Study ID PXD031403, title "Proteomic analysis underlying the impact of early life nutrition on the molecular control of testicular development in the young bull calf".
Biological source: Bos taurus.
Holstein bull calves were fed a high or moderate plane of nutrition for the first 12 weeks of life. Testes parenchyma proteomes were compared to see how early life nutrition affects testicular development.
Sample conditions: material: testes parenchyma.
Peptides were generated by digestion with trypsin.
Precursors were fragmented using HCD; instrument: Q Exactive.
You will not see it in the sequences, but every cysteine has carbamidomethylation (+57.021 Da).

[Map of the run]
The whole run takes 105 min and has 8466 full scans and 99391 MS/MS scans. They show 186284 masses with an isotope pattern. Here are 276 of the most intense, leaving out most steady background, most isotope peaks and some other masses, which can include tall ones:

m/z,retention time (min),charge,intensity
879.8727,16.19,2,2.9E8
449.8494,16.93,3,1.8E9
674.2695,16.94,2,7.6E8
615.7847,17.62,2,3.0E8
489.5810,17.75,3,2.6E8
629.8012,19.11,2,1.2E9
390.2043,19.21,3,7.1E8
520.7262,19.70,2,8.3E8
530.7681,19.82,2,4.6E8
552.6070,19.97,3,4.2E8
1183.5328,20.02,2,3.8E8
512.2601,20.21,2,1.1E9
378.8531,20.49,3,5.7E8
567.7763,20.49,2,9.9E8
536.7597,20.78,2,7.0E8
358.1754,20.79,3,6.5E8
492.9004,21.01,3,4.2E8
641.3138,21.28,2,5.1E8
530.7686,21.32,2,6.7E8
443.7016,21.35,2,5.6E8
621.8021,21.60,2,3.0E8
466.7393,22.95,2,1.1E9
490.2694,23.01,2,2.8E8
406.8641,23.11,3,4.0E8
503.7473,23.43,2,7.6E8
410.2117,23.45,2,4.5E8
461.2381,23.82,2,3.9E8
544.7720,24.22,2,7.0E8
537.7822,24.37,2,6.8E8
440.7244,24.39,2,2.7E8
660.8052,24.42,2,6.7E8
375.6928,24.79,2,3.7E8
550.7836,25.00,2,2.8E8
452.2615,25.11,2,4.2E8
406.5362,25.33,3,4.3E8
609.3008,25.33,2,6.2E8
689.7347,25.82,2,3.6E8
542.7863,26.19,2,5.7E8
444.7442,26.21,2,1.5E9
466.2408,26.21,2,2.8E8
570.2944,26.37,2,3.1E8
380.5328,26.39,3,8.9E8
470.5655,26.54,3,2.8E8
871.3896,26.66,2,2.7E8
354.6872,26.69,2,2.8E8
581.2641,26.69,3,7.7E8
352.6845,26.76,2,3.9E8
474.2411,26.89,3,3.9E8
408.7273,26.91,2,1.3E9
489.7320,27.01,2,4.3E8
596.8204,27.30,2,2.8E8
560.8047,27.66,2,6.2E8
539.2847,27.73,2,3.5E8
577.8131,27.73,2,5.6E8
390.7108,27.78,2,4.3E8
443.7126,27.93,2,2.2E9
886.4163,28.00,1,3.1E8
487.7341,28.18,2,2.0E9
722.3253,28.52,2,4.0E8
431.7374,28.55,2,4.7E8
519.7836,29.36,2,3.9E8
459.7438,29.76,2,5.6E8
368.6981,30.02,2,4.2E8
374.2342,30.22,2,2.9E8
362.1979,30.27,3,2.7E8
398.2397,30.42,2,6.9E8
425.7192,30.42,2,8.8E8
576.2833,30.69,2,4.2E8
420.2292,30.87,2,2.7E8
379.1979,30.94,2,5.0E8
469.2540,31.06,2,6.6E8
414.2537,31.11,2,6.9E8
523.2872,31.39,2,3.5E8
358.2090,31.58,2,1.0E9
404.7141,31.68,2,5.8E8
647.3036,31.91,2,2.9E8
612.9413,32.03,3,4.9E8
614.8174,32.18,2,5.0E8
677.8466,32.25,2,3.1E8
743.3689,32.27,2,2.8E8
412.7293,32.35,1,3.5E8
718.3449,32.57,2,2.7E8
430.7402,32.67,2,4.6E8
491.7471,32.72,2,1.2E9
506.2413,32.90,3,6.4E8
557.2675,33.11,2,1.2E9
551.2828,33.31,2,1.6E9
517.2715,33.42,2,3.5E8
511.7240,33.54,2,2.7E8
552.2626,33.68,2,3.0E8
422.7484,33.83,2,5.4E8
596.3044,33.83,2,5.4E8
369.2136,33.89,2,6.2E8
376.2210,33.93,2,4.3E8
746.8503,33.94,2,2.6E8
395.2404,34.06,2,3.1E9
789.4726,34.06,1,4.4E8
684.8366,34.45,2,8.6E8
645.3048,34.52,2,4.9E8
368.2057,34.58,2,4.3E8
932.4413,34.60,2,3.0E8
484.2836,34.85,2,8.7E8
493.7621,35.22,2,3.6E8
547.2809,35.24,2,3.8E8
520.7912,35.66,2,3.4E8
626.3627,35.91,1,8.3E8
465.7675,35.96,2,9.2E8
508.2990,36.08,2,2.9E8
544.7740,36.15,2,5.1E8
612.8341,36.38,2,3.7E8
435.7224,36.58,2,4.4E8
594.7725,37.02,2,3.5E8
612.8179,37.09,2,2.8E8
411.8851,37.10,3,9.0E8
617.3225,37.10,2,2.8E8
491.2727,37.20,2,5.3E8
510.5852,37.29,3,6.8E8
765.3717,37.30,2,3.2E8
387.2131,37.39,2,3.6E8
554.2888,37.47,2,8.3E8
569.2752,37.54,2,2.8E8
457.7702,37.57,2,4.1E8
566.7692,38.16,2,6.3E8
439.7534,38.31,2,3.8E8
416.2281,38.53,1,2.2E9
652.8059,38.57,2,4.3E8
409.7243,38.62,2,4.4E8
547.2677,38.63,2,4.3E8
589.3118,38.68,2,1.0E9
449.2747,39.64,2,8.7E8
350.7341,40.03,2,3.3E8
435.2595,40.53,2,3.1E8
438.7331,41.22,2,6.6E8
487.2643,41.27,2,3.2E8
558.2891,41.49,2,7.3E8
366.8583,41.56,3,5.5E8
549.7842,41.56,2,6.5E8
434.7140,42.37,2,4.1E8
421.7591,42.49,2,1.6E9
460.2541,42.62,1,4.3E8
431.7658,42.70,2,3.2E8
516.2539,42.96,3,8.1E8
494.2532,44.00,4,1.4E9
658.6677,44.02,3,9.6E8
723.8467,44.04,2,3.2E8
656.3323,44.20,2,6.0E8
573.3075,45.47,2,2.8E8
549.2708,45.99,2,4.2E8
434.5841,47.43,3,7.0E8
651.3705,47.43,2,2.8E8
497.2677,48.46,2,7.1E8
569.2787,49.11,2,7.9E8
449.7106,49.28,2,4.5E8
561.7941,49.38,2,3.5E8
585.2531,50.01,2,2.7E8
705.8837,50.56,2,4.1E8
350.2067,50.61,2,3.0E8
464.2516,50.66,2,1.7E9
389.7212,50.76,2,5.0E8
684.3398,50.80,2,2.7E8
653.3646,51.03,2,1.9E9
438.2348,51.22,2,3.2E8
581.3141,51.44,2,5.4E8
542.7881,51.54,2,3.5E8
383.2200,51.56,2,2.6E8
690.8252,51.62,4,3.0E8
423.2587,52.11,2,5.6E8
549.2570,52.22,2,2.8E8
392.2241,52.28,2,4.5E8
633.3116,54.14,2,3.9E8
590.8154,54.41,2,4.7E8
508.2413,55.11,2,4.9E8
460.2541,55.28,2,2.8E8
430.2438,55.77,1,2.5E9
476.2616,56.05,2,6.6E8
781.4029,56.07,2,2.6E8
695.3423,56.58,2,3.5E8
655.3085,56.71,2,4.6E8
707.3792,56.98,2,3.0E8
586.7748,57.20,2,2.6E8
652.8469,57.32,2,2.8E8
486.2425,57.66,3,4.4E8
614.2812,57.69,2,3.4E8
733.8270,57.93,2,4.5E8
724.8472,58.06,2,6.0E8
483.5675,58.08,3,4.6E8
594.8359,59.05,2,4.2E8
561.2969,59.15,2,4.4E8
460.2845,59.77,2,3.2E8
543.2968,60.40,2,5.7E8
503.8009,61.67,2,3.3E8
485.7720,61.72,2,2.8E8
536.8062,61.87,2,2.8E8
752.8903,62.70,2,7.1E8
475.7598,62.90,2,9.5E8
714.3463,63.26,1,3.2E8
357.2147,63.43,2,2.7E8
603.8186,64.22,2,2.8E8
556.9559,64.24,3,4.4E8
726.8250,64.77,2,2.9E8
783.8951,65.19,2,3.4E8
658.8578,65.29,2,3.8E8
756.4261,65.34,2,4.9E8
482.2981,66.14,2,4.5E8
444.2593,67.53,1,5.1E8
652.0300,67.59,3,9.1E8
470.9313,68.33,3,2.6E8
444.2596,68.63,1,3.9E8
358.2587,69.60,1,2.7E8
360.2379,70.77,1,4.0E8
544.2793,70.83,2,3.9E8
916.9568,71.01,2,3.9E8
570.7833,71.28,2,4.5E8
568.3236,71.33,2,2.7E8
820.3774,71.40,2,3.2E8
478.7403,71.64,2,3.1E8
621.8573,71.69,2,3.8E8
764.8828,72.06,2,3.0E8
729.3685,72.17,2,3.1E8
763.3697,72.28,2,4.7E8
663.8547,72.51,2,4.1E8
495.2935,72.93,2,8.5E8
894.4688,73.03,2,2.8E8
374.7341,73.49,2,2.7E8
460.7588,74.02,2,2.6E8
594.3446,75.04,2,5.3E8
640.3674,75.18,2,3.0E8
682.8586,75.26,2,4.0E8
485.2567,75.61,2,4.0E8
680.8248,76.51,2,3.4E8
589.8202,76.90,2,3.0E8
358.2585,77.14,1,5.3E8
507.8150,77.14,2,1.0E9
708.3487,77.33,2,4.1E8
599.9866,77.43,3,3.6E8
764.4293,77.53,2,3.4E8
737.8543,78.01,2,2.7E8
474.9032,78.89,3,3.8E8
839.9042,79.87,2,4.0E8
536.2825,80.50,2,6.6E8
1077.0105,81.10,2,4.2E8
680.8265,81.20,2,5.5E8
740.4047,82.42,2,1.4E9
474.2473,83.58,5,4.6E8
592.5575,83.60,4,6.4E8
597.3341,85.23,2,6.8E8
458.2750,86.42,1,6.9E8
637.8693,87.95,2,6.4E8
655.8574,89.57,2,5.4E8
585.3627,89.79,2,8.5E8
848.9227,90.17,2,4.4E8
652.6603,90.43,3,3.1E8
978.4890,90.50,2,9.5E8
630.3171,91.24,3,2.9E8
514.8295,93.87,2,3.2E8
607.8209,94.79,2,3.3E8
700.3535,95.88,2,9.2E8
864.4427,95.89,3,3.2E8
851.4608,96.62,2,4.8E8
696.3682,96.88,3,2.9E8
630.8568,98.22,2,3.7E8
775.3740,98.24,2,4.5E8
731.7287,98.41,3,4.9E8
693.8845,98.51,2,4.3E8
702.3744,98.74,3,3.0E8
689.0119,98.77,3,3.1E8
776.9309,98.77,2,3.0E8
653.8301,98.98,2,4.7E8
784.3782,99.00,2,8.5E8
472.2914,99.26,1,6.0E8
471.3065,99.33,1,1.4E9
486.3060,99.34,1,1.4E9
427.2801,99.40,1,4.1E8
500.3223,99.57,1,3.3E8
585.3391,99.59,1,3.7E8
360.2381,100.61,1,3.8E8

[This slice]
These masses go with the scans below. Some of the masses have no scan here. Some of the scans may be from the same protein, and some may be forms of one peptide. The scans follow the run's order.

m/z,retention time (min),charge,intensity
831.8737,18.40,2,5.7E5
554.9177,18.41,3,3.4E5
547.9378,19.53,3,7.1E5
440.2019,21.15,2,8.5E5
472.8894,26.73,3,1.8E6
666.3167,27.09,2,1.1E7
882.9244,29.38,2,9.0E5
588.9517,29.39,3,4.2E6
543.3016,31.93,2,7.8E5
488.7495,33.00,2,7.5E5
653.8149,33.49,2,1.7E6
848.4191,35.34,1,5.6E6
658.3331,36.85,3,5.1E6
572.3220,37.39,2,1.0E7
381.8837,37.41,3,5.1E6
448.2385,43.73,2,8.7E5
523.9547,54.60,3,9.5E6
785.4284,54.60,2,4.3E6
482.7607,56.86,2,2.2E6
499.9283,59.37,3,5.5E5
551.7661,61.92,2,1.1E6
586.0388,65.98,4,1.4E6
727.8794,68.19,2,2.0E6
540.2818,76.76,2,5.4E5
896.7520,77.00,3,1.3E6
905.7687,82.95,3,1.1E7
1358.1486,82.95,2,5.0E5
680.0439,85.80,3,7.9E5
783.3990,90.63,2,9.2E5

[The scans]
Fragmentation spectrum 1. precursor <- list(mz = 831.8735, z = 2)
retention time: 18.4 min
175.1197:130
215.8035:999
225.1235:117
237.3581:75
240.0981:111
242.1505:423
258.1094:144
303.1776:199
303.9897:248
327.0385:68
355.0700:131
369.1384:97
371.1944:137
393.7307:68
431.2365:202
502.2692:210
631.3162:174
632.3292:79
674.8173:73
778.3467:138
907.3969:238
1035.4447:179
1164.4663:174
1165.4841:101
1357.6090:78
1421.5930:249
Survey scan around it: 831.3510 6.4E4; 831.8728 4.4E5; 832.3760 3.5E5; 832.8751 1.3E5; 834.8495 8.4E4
Candidates:
1. LQEQEQEM[Oxidation]EAQQR - confident
Protein: Guanylate binding protein family member 6 (LOC513659, F1N1I1)
Peak identities: y1 at 175.1197 | y2 at 303.1776 | y3 at 431.2365 | y4 at 502.2692 | y5 at 631.3162 | y6 at 778.3467 | y7 at 907.3969 | y8 at 1035.4447 | y11 at 1421.5930 | b2 at 242.1505 | b3 at 371.1944 | b2-NH3 at 225.1235 | int QE-H2O at 240.0981 | int QE at 258.1094

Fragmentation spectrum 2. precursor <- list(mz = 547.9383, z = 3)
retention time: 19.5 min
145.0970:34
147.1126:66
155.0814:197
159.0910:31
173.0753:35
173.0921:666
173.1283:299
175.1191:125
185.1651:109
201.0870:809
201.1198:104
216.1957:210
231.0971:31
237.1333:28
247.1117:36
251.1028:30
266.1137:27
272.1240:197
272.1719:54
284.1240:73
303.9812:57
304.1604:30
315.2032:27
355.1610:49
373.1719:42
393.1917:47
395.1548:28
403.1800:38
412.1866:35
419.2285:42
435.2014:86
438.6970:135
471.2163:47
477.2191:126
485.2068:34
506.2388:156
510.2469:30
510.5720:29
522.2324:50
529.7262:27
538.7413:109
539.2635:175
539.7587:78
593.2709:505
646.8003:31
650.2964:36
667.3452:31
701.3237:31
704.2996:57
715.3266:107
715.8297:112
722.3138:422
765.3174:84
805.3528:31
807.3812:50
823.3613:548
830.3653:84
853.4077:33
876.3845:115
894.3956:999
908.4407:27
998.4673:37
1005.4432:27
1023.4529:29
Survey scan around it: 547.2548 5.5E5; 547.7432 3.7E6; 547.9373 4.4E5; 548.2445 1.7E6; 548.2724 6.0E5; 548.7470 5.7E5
Candidates:
1. IVHGTHGSGESATNFK - fairly confident
Protein: Tyrosyl-DNA phosphodiesterase 1 (TDP1, A0AAA9T3H0)
Peak identities: y1 at 147.1126 | y6 at 667.3452 | y8 at 853.4077 | y13++ at 646.8003 | y14++ at 715.3266 | y14+++ at 477.2191 | y15+++ at 510.2469 | a2 at 185.1651 | y14++ isotope at 715.8297
Looks chimeric with: SLEDQEAM[Oxidation]R, 2+, precursor 547.74. Ions: y1 at 175.1191 | y3 at 393.1917 | y4 at 522.2324 | y5 at 650.2964 | y6 at 765.3174

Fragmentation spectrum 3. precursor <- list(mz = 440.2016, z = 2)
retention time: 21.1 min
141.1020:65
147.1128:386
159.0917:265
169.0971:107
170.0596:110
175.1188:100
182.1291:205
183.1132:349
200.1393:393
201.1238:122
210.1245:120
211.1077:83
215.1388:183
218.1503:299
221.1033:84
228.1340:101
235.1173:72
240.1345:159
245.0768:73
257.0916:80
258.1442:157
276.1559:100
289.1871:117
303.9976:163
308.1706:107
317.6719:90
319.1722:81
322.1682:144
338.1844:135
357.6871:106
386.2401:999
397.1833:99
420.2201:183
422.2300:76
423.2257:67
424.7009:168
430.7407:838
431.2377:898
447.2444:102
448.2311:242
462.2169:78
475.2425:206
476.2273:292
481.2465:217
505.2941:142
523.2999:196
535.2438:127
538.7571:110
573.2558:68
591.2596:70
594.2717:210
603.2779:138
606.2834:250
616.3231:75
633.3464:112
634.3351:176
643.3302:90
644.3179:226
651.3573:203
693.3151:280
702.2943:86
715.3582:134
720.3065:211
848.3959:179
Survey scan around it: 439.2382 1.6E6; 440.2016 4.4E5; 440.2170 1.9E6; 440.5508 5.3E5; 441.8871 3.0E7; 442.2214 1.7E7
Candidates:
1. WSADTSGR - fairly confident
Protein: Tyrosyl-DNA phosphodiesterase 1 (TDP1, A0AAA9T3H0)
Peak identities: y1 at 175.1188 | y3 at 319.1722 | y4 at 420.2201 | y5 at 535.2438 | y6 at 606.2834 | y7 at 693.3151 | imm W at 159.0917

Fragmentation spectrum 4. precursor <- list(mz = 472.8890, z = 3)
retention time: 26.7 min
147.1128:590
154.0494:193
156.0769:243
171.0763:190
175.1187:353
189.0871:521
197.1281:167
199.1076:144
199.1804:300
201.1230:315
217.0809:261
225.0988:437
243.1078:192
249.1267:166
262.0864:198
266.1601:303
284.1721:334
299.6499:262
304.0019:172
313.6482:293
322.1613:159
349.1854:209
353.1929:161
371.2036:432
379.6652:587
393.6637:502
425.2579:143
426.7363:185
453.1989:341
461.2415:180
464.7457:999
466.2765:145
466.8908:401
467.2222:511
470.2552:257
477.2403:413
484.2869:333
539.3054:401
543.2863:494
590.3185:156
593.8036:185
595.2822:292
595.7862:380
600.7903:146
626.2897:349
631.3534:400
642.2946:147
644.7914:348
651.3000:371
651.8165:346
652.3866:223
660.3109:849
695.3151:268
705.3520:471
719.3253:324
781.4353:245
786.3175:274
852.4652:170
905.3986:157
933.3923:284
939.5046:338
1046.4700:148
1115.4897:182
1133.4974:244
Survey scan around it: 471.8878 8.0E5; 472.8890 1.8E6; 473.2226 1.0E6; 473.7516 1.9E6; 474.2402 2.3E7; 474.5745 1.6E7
Candidates:
1. SENM[Oxidation]SAEINHLR - confident
Protein: Guanylate binding protein family member 6 (LOC513659, F1N1I1)
Peak identities: y1 at 175.1187 | y3 at 425.2579 | y4 at 539.3054 | y5 at 652.3866 | y6 at 781.4353 | y7 at 852.4652 | y7++ at 426.7363 | y8 at 939.5046 | y8++ at 470.2552 | y10++ at 600.7903 | b2 at 217.0809 | y8-H2O++ at 461.2415 | a2 at 189.0871 | p-H2O+++ at 466.8908 | p-H2O+++ isotope at 467.2222

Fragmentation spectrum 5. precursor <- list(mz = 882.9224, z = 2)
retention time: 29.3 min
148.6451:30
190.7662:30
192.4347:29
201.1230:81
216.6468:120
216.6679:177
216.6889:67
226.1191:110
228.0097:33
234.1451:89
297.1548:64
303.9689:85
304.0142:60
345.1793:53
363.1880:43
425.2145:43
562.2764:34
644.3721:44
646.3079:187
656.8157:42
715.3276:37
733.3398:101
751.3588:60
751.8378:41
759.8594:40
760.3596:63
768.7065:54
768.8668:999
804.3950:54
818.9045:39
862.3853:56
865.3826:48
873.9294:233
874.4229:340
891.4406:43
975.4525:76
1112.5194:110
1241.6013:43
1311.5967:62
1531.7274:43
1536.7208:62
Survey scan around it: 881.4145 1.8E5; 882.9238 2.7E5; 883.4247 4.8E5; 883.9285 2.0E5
Candidates:
1. EVPQAQHLESPGEESK - confident
Protein: Small ribosomal subunit protein mS23 (MRPS23, A0A3Q1M7M3)
Peak identities: y2 at 234.1451 | y3 at 363.1880 | y6 at 646.3079 | y7 at 733.3398 | y8 at 862.3853 | y9 at 975.4525 | y10 at 1112.5194 | y12 at 1311.5967 | y14 at 1536.7208 | y14++ at 768.8668 | b14 at 1531.7274 | y3-H2O at 345.1793 | y7-H2O at 715.3276 | y14-H2O++ at 759.8594 | y14-NH3++ at 760.3596 | a2 at 201.1230 | p-H2O++ at 873.9294 | p-NH3++ at 874.4229 | int PQ at 226.1191 | int PQA at 297.1548 | int PQAQ at 425.2145 | int PQAQH at 562.2764

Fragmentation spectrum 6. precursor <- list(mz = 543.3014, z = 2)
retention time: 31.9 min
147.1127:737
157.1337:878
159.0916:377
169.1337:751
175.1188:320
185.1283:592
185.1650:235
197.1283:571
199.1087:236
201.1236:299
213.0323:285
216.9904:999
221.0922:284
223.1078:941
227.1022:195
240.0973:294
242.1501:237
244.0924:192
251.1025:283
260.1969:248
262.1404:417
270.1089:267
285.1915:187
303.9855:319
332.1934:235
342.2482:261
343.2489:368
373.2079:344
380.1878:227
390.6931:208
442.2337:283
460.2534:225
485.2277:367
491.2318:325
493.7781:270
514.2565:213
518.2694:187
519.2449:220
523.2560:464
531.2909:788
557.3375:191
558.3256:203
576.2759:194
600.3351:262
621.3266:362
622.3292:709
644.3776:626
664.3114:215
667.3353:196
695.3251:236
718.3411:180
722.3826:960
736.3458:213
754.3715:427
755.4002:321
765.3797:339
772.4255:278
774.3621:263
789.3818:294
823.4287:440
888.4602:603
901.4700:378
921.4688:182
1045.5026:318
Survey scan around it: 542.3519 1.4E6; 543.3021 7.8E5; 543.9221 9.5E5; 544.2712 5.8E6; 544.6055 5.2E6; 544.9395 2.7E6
Candidates:
1. ALEQLAQQGK - confident
Protein: Homologous-pairing protein 2 homolog (PSMC3IP, E1BEL5)
Peak identities: y1 at 147.1127 | y3 at 332.1934 | y4 at 460.2534 | y5 at 531.2909 | y6 at 644.3776 | y7 at 772.4255 | y8 at 901.4700 | b2 at 185.1283 | b4 at 442.2337 | y5-NH3 at 514.2565 | y7-NH3 at 755.4002 | b9-H2O at 921.4688 | a2 at 157.1337

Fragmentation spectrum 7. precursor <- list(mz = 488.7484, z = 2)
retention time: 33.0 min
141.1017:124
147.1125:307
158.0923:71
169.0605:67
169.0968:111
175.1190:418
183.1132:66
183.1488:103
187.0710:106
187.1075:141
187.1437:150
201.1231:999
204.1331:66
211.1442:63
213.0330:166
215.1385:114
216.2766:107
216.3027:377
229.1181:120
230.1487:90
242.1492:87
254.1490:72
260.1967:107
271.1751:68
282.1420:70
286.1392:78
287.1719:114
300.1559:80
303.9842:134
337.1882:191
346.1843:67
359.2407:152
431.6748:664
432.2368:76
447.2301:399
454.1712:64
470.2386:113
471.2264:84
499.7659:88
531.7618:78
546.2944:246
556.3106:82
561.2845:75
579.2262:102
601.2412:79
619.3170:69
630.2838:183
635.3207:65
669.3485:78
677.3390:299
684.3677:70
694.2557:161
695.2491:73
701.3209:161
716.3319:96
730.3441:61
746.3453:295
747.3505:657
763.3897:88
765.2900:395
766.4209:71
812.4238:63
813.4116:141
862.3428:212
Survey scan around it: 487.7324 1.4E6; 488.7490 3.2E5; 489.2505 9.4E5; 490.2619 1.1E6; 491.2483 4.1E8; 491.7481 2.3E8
Candidates:
1. EGIMVTGNR - confident
Protein: Guanylate binding protein family member 6 (LOC513659, F1N1I1)
Peak identities: y1 at 175.1190 | y3 at 346.1843 | y4 at 447.2301 | y5 at 546.2944 | y6 at 677.3390 | b2 at 187.0710 | b3 at 300.1559 | y1-NH3 at 158.0923 | b2-H2O at 169.0605 | b3-H2O at 282.1420

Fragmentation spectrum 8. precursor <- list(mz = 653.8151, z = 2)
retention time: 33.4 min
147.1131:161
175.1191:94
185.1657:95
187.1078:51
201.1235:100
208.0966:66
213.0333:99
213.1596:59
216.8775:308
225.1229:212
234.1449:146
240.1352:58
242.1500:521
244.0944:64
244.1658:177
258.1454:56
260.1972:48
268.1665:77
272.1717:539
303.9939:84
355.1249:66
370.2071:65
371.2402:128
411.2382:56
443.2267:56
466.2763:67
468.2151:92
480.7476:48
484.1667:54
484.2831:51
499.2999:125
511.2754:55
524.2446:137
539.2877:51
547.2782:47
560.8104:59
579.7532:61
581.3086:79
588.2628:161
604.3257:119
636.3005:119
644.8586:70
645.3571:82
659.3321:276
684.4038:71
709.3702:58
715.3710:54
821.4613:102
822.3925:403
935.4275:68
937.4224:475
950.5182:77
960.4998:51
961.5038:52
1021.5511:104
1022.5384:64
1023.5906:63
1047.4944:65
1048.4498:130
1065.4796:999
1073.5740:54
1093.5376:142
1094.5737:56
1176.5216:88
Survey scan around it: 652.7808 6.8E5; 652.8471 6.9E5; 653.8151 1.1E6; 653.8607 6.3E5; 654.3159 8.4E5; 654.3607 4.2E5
Candidates:
1. LQQDYCQVPR - confident
Protein: Guanylate binding protein family member 6 (LOC513659, F1N1I1)
Peak identities: y1 at 175.1191 | y2 at 272.1717 | y3 at 371.2402 | y4 at 499.2999 | y5 at 659.3321 | y6 at 822.3925 | y7 at 937.4224 | y8 at 1065.4796 | b2 at 242.1500 | b3 at 370.2071 | y8-NH3 at 1048.4498 | y9-NH3 at 1176.5216 | y9-H2O++ at 588.2628 | b2-NH3 at 225.1229 | int QD at 244.0944

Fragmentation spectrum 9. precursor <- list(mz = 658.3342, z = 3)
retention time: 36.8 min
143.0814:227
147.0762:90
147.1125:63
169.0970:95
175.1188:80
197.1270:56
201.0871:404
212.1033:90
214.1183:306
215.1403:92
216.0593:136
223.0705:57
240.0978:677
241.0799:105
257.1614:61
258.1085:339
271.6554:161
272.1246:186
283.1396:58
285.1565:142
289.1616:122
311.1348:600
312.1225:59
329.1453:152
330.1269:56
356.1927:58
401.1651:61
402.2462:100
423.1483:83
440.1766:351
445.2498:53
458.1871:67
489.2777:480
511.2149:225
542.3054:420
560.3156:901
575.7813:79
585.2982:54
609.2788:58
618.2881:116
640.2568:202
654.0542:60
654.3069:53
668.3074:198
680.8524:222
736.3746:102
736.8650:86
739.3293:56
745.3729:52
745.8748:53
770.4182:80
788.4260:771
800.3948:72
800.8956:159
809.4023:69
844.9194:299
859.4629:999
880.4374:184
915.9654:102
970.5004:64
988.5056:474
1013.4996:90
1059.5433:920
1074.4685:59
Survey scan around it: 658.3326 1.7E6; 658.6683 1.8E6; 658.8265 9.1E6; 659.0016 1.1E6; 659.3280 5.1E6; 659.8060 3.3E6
Candidates:
1. AAAAAQEPLHNEEVPAAAGR - confident
Protein: DDRGK domain-containing protein 1 (DDRGK1, Q1LZB0)
Peak identities: y1 at 175.1188 | y5 at 445.2498 | y6 at 542.3054 | y6++ at 271.6554 | y8 at 770.4182 | y10 at 1013.4996 | y11++ at 575.7813 | y13++ at 680.8524 | y14++ at 745.3729 | y15++ at 809.4023 | y16++ at 844.9194 | y17++ at 880.4374 | y18++ at 915.9654 | b2 at 143.0814 | b3 at 214.1183 | b4 at 285.1565 | b5 at 356.1927 | b16++ at 800.3948 | y14-H2O++ at 736.3746 | y14-NH3++ at 736.8650 | y15-NH3++ at 800.8956 | a4 at 257.1614 | int AQE-H2O at 311.1348 | int AQE at 329.1453 | y14++ isotope at 745.8748

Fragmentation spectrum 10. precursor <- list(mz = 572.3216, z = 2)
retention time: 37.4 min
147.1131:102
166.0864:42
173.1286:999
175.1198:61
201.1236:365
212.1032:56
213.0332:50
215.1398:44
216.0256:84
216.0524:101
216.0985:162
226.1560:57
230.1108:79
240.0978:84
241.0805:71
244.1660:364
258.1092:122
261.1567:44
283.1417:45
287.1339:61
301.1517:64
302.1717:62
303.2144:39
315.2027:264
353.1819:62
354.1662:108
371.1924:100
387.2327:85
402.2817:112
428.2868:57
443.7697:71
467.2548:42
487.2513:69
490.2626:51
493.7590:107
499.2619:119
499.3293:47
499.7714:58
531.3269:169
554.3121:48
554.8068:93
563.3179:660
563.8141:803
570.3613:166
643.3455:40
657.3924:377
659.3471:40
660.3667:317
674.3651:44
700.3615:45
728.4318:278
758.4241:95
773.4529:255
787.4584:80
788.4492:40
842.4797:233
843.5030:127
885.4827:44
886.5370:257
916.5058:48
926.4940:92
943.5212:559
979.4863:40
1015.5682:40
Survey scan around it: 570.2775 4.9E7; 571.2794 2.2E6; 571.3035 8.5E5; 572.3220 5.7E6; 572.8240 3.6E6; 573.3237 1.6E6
Candidates:
1. SITNASAAIAPK - confident
Protein: Phylloquinone omega-hydroxylase CYP4F2-like (LOC507615, A0AAA9S7M4)
Peak identities: y1 at 147.1131 | y2 at 244.1660 | y3 at 315.2027 | y4 at 428.2868 | y5 at 499.3293 | y6 at 570.3613 | y7 at 657.3924 | y8 at 728.4318 | y9 at 842.4797 | y10 at 943.5212 | b2 at 201.1236 | b3 at 302.1717 | b5 at 487.2513 | y2-H2O at 226.1560 | y10-NH3 at 926.4940 | a2 at 173.1286 | p-H2O++ at 563.3179 | p-NH3++ at 563.8141 | int IT at 215.1398 | int TN at 216.0985 | int TNA at 287.1339 | int ASAA at 301.1517

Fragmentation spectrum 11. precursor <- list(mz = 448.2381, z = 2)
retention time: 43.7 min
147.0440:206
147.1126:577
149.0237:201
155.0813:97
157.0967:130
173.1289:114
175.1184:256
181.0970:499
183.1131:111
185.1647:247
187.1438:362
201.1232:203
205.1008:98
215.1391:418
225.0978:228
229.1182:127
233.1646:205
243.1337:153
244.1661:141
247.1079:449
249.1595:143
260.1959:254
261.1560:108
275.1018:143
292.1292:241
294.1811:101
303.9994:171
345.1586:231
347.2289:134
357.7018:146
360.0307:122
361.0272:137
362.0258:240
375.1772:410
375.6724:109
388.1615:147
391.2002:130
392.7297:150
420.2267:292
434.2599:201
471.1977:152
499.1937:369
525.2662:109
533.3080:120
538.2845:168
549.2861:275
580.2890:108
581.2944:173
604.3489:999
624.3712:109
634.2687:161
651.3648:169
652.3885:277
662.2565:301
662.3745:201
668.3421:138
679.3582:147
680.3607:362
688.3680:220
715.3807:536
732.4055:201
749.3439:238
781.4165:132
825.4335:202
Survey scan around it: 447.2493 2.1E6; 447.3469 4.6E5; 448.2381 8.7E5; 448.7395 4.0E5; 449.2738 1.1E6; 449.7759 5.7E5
Candidates:
1. YQALCLK - confident
Protein: Tubulin-specific chaperone E (TBCE, Q32KS0)
Peak identities: y1 at 147.1126 | y2 at 260.1959 | y3 at 420.2267 | y4 at 533.3080 | y5 at 604.3489 | y6 at 732.4055 | b2 at 292.1292 | y6-NH3 at 715.3807 | b2-NH3 at 275.1018 | b3-H2O at 345.1586
Looks chimeric with: EYSHYLDSSLK, 3+, precursor 447.88. Ions: y3 at 347.2289 | y4 at 434.2599 | y5 at 549.2861 | y6 at 662.3745 | y7 at 825.4335

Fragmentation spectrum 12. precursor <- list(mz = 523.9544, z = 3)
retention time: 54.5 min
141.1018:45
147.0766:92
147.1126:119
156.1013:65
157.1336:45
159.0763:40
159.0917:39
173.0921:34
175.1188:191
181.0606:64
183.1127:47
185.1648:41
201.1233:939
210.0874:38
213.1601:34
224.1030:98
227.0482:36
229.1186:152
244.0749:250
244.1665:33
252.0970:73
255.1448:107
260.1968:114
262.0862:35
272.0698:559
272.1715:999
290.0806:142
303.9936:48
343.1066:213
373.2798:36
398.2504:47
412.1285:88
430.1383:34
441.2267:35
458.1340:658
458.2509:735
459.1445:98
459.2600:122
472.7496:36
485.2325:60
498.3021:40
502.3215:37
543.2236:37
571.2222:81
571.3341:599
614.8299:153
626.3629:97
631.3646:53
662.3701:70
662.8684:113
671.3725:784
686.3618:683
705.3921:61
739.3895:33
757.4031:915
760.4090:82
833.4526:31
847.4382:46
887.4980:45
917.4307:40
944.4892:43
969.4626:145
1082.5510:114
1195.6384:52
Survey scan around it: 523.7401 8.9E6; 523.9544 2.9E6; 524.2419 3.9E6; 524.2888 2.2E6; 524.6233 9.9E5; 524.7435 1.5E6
Candidates:
1. DIIRQPSEEEIIK - confident
Protein: Astrocytic phosphoprotein PEA-15 (PEA15, Q0VCY8)
Peak identities: y1 at 147.1126 | y2 at 260.1968 | y3 at 373.2798 | y4 at 502.3215 | y5 at 631.3646 | y6 at 760.4090 | y7 at 847.4382 | y8 at 944.4892 | y8++ at 472.7496 | y10++ at 614.8299 | y11++ at 671.3725 | b2 at 229.1186 | b4 at 498.3021 | b5 at 626.3629 | y11-H2O++ at 662.3701 | a2 at 201.1233 | int IRQ at 398.2504 | y11-H2O++ isotope at 662.8684

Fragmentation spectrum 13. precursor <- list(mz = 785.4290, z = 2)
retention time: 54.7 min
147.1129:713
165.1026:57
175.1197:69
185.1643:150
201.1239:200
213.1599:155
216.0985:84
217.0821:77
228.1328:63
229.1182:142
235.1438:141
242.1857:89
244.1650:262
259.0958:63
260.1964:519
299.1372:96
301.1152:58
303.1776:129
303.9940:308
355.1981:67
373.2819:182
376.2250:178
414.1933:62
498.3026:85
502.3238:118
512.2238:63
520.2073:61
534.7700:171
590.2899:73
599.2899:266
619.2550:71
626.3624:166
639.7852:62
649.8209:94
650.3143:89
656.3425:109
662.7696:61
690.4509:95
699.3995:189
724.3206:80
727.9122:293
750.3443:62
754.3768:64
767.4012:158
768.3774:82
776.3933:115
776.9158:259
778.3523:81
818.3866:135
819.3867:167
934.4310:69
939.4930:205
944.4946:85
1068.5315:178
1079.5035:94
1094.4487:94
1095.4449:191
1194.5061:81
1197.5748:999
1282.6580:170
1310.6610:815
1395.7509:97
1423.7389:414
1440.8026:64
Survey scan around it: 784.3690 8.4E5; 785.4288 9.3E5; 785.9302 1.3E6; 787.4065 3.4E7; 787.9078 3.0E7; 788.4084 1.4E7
The same neutral mass as scan 12, at another charge and at about the same time. Shared peaks include that scan's b2, b4, b5, y1, y2, y3, y4 and y8.
Candidates:
1. DIIRQPSEEEIIK - confident
Protein: Astrocytic phosphoprotein PEA-15 (PEA15, Q0VCY8)
Peak identities: y1 at 147.1129 | y2 at 260.1964 | y3 at 373.2819 | y4 at 502.3238 | y8 at 944.4946 | y12++ at 727.9122 | b2 at 229.1182 | b4 at 498.3026 | b5 at 626.3624 | b8 at 939.4930 | b9 at 1068.5315 | b9++ at 534.7700 | b10 at 1197.5748 | b10++ at 599.2899 | b11 at 1310.6610 | b12 at 1423.7389 | y2-H2O at 242.1857 | b10-H2O++ at 590.2899 | a2 at 201.1239 | a11 at 1282.6580 | a12 at 1395.7509 | p-NH3++ at 776.9158 | int SE at 217.0821

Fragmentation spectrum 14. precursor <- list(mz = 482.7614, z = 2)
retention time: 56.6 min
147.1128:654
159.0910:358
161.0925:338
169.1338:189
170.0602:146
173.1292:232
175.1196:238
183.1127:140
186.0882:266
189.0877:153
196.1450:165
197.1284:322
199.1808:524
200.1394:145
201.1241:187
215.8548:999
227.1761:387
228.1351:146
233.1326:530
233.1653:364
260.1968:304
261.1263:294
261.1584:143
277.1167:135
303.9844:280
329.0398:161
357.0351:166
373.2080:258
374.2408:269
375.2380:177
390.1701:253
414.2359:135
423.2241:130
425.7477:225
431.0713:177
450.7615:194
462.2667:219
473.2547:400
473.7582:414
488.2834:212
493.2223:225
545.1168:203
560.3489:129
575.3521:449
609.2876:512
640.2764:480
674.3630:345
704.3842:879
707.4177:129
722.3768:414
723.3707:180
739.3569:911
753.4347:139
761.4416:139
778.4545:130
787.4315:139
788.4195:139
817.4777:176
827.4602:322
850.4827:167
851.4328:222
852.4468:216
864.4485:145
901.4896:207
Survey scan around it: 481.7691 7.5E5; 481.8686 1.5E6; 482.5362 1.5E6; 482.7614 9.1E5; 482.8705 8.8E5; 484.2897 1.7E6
Candidates:
1. M[Oxidation]LELSLSR - confident
Protein: Phylloquinone omega-hydroxylase CYP4F2-like (LOC507615, A0AAA9S7M4)
Peak identities: y1 at 175.1196 | y3 at 375.2380 | y4 at 462.2667 | y5 at 575.3521 | y7 at 817.4777 | b2 at 261.1263 | b3 at 390.1701 | b2-CH4SO at 197.1284 | a2 at 233.1326 | p-CH4SO++ at 450.7615 | p-H2O++ at 473.7582

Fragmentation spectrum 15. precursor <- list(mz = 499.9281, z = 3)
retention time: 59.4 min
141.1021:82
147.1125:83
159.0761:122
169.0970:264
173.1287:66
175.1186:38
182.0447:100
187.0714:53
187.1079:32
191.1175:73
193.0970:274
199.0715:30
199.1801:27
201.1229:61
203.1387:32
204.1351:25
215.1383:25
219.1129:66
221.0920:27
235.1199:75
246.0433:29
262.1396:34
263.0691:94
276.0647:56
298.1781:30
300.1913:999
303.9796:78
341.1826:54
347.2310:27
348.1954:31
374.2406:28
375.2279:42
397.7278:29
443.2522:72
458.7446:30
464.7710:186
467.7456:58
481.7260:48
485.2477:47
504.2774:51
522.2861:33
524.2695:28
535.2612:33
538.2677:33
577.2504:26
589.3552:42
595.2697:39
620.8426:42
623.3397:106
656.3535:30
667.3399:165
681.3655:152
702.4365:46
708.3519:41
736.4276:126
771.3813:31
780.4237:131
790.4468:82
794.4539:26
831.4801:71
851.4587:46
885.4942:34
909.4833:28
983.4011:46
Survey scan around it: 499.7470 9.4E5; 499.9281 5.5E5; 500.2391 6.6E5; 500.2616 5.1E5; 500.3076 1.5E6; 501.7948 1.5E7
Candidates:
1. DAADVVHPSFLAQK - fairly confident
Protein: Centrosomal protein 27kDa (HAUS2, Q2HJG1)
Peak identities: y1 at 147.1125 | y7 at 790.4468 | y11++ at 620.8426 | y12++ at 656.3535 | b2 at 187.0714 | y8-H2O at 909.4833 | b13-H2O++ at 667.3399 | a2 at 159.0761

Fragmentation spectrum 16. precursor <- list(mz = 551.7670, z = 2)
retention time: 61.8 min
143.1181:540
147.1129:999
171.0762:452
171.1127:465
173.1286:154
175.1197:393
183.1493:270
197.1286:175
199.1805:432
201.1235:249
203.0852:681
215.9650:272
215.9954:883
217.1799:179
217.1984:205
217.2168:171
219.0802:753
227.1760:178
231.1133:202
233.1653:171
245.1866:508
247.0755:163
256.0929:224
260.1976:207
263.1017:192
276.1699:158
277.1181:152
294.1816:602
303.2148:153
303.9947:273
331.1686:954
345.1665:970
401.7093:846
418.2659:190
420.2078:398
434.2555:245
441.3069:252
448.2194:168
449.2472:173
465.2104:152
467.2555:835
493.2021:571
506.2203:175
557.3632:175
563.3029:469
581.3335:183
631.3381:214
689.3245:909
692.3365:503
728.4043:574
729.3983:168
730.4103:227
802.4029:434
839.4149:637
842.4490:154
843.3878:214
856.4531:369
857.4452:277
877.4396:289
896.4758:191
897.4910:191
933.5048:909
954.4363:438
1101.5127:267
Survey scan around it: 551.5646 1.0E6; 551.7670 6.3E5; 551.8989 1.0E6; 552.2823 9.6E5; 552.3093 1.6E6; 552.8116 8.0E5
Candidates:
1. DMQFYGTLK - confident
Protein: Phylloquinone omega-hydroxylase CYP4F2-like (LOC507615, A0AAA9S7M4)
Peak identities: y1 at 147.1129 | y2 at 260.1976 | y4 at 418.2659 | y5 at 581.3335 | y6 at 728.4043 | y7 at 856.4531 | b2 at 247.0755 | y4-NH3++ at 201.1235 | y7-NH3 at 839.4149 | a2 at 219.0802

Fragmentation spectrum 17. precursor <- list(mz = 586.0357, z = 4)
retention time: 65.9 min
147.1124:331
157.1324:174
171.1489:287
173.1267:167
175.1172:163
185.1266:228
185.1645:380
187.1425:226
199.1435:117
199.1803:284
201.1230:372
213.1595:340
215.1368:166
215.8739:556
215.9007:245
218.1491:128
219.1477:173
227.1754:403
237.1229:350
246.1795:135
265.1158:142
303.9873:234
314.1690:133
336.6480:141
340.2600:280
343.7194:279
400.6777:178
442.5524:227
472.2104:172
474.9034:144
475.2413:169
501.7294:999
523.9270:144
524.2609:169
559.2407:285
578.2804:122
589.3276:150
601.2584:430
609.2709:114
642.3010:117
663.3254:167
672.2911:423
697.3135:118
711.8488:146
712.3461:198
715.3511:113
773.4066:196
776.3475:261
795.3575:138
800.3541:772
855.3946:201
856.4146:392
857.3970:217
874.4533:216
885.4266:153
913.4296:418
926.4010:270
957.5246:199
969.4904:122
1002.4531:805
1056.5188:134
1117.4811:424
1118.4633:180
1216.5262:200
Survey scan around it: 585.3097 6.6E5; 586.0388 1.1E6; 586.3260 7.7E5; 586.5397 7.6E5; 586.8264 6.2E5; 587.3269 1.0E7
Candidates:
1. AREDEAQLLVVDPETDEHFK - confident
Protein: Na(+)/H(+) exchange regulatory cofactor NHE-RF (NHERF2, G3N1L5)
Peak identities: y1 at 147.1124 | y6 at 776.3475 | y8 at 1002.4531 | y8++ at 501.7294 | y9 at 1117.4811 | y9++ at 559.2407 | y10 at 1216.5262 | b4 at 472.2104 | b5 at 601.2584 | b6 at 672.2911 | b6++ at 336.6480 | b7 at 800.3541 | b7++ at 400.6777 | b8 at 913.4296 | int VVD at 314.1690

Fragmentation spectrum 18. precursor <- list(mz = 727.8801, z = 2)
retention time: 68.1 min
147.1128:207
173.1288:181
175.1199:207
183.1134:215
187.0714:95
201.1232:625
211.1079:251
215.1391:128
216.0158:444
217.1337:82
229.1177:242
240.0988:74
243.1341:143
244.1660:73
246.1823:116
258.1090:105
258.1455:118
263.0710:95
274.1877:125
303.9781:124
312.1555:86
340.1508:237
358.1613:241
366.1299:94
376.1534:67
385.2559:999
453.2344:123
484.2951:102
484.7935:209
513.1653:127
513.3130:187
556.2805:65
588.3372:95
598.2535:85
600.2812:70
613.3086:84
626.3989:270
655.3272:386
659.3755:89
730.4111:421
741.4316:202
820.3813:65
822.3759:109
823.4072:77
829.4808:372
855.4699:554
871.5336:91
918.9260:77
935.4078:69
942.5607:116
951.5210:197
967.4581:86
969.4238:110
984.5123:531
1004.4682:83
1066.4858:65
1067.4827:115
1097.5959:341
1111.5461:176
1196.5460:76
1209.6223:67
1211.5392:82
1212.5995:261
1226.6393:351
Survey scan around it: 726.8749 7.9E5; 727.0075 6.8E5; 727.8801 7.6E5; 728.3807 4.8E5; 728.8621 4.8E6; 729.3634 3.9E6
Candidates:
1. EVELENDLQPLR - confident
Protein: Tubulin-specific chaperone E (TBCE, Q32KS0)
Peak identities: y1 at 175.1199 | y3 at 385.2559 | y4 at 513.3130 | y5 at 626.3989 | y6 at 741.4316 | y7 at 855.4699 | y8 at 984.5123 | y9 at 1097.5959 | y10 at 1226.6393 | b2 at 229.1177 | b3 at 358.1613 | y10-NH3 at 1209.6223 | b2-H2O at 211.1079 | b3-H2O at 340.1508 | b4-H2O at 453.2344 | a2 at 201.1232 | int EL-CO at 215.1391 | int EL at 243.1341
Looks chimeric with: YSDM[Oxidation]IVAAIQAEK, 2+, precursor 727.86. Ions: y1 at 147.1128 | b3 at 366.1299 | b4 at 513.1653 | y5 at 588.3372 | y6 at 659.3755 | y7 at 730.4111 | y8 at 829.4808 | y9 at 942.5607

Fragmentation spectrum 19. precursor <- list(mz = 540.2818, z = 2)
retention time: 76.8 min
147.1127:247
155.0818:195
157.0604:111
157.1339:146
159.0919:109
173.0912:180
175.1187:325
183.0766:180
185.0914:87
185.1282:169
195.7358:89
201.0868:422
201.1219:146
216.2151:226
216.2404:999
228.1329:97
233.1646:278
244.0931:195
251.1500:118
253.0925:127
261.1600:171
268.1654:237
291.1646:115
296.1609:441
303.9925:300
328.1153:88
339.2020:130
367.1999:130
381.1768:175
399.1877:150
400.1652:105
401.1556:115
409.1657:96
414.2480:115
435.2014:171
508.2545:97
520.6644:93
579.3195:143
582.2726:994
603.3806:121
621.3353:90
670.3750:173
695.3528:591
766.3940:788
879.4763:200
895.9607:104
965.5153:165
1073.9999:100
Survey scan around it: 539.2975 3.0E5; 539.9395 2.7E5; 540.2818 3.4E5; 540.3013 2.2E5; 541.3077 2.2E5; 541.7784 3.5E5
Candidates:
1. EAIAIFMER - confident
Protein: a variant or close relative of Guanylate binding protein family member 6 (LOC513659, F1N1I1)
Peak identities: y1 at 175.1187 | y3 at 435.2014 | y4 at 582.2726 | y5 at 695.3528 | y6 at 766.3940 | y7 at 879.4763 | b2 at 201.0868 | b2-H2O at 183.0766 | b3-H2O at 296.1609 | b4-H2O at 367.1999 | a2 at 173.0912 | int AI-CO at 157.1339 | int AI at 185.1282 | int IF-CO at 233.1646 | int IF at 261.1600

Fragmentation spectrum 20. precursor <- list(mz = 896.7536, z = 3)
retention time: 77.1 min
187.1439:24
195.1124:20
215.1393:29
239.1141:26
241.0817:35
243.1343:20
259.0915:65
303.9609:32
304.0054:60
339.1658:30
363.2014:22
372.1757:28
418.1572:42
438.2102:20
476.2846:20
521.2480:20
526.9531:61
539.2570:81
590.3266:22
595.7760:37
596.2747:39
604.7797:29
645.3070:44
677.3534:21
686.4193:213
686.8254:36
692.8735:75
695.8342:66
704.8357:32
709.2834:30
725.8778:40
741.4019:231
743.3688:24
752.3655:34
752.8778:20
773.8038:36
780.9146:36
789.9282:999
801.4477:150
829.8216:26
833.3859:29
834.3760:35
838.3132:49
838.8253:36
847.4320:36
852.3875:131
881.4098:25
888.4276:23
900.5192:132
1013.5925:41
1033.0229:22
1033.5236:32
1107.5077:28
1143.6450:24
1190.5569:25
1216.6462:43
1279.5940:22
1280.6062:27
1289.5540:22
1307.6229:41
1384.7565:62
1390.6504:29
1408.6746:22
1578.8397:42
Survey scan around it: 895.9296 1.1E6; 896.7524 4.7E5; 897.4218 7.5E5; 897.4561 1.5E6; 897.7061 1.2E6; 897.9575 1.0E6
Candidates:
1. TGSGDPKEEEEEEEELVDPLTTVR - fairly confident
Protein: Cytochrome b-c1 complex subunit 6, mitochondrial (UQCRH, P00126)
Peak identities: y4 at 476.2846 | y6 at 686.4193 | y7 at 801.4477 | y8 at 900.5192 | y9 at 1013.5925 | b5 at 418.1572 | b13++ at 709.2834 | b14++ at 773.8038 | b15-NH3++ at 829.8216

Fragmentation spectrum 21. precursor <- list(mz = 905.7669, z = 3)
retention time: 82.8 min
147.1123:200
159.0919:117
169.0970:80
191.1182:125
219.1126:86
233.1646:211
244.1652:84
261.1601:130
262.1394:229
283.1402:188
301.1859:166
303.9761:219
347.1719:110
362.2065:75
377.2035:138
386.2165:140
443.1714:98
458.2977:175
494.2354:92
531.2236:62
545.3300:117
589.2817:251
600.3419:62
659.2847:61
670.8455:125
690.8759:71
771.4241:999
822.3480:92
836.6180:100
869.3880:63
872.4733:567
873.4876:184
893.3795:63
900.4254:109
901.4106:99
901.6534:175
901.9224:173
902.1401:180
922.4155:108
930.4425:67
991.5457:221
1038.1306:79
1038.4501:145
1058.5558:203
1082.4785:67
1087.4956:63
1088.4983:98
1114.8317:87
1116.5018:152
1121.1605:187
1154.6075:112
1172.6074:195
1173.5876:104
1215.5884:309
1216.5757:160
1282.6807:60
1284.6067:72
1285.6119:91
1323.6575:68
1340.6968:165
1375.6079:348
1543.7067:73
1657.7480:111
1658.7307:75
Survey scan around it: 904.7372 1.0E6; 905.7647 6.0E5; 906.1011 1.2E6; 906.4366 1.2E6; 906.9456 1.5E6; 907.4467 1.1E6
Candidates:
1. AFQFVEAHGEVCPANWTPESPTIK - confident
Protein: Thioredoxin-dependent peroxide reductase, mitochondrial (PRDX3, P35705)
Peak identities: y1 at 147.1123 | y4 at 458.2977 | y5 at 545.3300 | y7 at 771.4241 | y7++ at 386.2165 | y8 at 872.4733 | y9 at 1058.5558 | y10 at 1172.6074 | y12 at 1340.6968 | y12++ at 670.8455 | b2 at 219.1126 | b3 at 347.1719 | b4 at 494.2354 | b8 at 930.4425 | b10 at 1116.5018 | b11 at 1215.5884 | b12 at 1375.6079 | b14 at 1543.7067 | b15 at 1657.7480 | b16++ at 922.4155 | y12-NH3 at 1323.6575 | a2 at 191.1182 | int PA at 169.0970 | int PAN at 283.1402 | int CPAN at 443.1714 | imm W at 159.0919

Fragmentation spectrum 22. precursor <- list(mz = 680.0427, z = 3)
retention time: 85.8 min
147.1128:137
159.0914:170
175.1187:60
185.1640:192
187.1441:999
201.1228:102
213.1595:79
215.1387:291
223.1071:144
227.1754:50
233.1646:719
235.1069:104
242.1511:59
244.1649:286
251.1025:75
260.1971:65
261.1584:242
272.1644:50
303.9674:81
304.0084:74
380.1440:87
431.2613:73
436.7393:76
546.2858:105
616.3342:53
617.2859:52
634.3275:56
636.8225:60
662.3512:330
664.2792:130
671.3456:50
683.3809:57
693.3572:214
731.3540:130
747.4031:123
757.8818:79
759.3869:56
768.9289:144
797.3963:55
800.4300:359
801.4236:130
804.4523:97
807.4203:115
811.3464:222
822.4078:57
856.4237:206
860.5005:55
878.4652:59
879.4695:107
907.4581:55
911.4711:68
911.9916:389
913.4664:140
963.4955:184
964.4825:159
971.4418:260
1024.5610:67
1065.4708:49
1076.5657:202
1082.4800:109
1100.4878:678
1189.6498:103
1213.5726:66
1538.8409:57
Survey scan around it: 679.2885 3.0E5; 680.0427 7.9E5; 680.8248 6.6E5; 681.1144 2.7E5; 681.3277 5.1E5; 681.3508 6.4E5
Candidates:
1. TLGSAAPLHLIYPSVENVR as its M+1 isotope - confident
Protein: Tyrosyl-DNA phosphodiesterase 1 (TDP1, A0AAA9T3H0)
Peak identities: y1 at 175.1187 | y5 at 616.3342 | y7 at 800.4300 | y8 at 963.4955 | y9 at 1076.5657 | y10 at 1189.6498 | y13++ at 768.9289 | y14++ at 804.4523 | y17++ at 911.9916 | b2 at 215.1387 | b3 at 272.1644 | a2 at 187.1441 | a3 at 244.1649

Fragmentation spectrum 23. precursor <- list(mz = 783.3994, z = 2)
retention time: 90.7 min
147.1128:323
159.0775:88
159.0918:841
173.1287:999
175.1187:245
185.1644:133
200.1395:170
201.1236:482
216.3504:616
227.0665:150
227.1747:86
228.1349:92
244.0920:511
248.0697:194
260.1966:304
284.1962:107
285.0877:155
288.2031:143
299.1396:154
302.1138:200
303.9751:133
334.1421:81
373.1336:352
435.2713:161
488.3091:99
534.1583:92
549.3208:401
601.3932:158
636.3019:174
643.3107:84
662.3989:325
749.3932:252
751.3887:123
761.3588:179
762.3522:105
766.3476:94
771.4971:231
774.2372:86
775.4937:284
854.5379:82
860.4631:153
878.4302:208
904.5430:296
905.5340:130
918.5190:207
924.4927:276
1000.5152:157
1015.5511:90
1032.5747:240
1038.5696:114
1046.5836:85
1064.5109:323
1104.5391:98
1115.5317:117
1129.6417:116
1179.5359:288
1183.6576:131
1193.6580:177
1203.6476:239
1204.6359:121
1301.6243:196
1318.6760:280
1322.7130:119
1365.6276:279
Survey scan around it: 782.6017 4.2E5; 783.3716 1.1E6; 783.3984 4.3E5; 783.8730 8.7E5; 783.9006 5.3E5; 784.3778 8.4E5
Candidates:
1. DQEFQM[Oxidation]GLLEVIK - confident
Protein: Guanylate binding protein family member 6 (LOC513659, F1N1I1)
Peak identities: y1 at 147.1128 | y2 at 260.1966 | y4 at 488.3091 | y5 at 601.3932 | y7 at 771.4971 | y8 at 918.5190 | y9 at 1046.5836 | y10 at 1193.6580 | y11 at 1322.7130 | b2 at 244.0920 | b3 at 373.1336 | y8-CH4SO at 854.5379 | b2-NH3 at 227.0665
Looks chimeric with: SCDGNQELLNFLR, 2+, precursor 783.37. Ions: y1 at 175.1187 | b2 at 248.0697 | y2 at 288.2031 | y3 at 435.2713 | b5 at 534.1583 | y5 at 662.3989 | y10 at 1203.6476 | y11 at 1318.6760

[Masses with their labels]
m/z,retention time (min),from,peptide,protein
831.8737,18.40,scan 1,LQEQEQEM[Oxidation]EAQQR,Guanylate binding protein family member 6 (F1N1I1)
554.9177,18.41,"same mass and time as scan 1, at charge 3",LQEQEQEM[Oxidation]EAQQR,Guanylate binding protein family member 6 (F1N1I1)
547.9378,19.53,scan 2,IVHGTHGSGESATNFK,TDP1
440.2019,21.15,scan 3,WSADTSGR,TDP1
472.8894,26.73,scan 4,SENM[Oxidation]SAEINHLR,Guanylate binding protein family member 6 (F1N1I1)
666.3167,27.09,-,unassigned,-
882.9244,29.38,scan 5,EVPQAQHLESPGEESK,MRPS23
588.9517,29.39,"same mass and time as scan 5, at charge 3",EVPQAQHLESPGEESK,MRPS23
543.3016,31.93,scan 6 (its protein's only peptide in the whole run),ALEQLAQQGK,PSMC3IP (rests on one peptide)
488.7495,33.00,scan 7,EGIMVTGNR,Guanylate binding protein family member 6 (F1N1I1)
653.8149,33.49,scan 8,LQQDYCQVPR,Guanylate binding protein family member 6 (F1N1I1)
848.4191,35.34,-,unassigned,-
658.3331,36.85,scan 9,AAAAAQEPLHNEEVPAAAGR,DDRGK1
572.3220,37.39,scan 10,SITNASAAIAPK,Phylloquinone omega-hydroxylase CYP4F2-like (A0AAA9S7M4)
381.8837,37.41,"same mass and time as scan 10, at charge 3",SITNASAAIAPK,Phylloquinone omega-hydroxylase CYP4F2-like (A0AAA9S7M4)
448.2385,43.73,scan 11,YQALCLK,TBCE
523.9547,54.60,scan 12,DIIRQPSEEEIIK,PEA15
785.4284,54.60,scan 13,DIIRQPSEEEIIK,PEA15
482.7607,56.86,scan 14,M[Oxidation]LELSLSR,Phylloquinone omega-hydroxylase CYP4F2-like (A0AAA9S7M4)
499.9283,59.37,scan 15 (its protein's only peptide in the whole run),DAADVVHPSFLAQK,HAUS2 (rests on one peptide)
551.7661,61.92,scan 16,DMQFYGTLK,Phylloquinone omega-hydroxylase CYP4F2-like (A0AAA9S7M4)
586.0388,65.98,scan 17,AREDEAQLLVVDPETDEHFK,NHERF2
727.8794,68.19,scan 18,EVELENDLQPLR,TBCE
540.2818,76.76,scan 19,EAIAIFMER,a variant or close relative of Guanylate binding protein family member 6 (F1N1I1)
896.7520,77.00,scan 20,TGSGDPKEEEEEEEELVDPLTTVR,UQCRH
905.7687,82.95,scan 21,AFQFVEAHGEVCPANWTPESPTIK,PRDX3
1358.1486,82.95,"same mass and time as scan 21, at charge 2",AFQFVEAHGEVCPANWTPESPTIK,PRDX3
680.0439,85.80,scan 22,TLGSAAPLHLIYPSVENVR as its M+1 isotope,TDP1
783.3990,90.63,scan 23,DQEFQM[Oxidation]GLLEVIK,Guanylate binding protein family member 6 (F1N1I1)

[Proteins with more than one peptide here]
- Scans 1, 4, 7, 8, 19 and 23: 6 peptides of Guanylate binding protein family member 6 (LOC513659, F1N1I1) or of its close relatives.
- Scans 2, 3 and 22: 3 peptides of Tyrosyl-DNA phosphodiesterase 1 (TDP1, A0AAA9T3H0). These scans cover residues 309-324, 433-451 and 483-490 of its 659 residues.
- Scans 10, 14 and 16: 3 peptides of Phylloquinone omega-hydroxylase CYP4F2-like (LOC507615, A0AAA9S7M4). These scans cover residues 41-48 and 149-169 of its 563 residues.
- Scans 11 and 18: 2 peptides of Tubulin-specific chaperone E (TBCE, Q32KS0). These scans cover residues 419-425 and 503-514 of its 528 residues.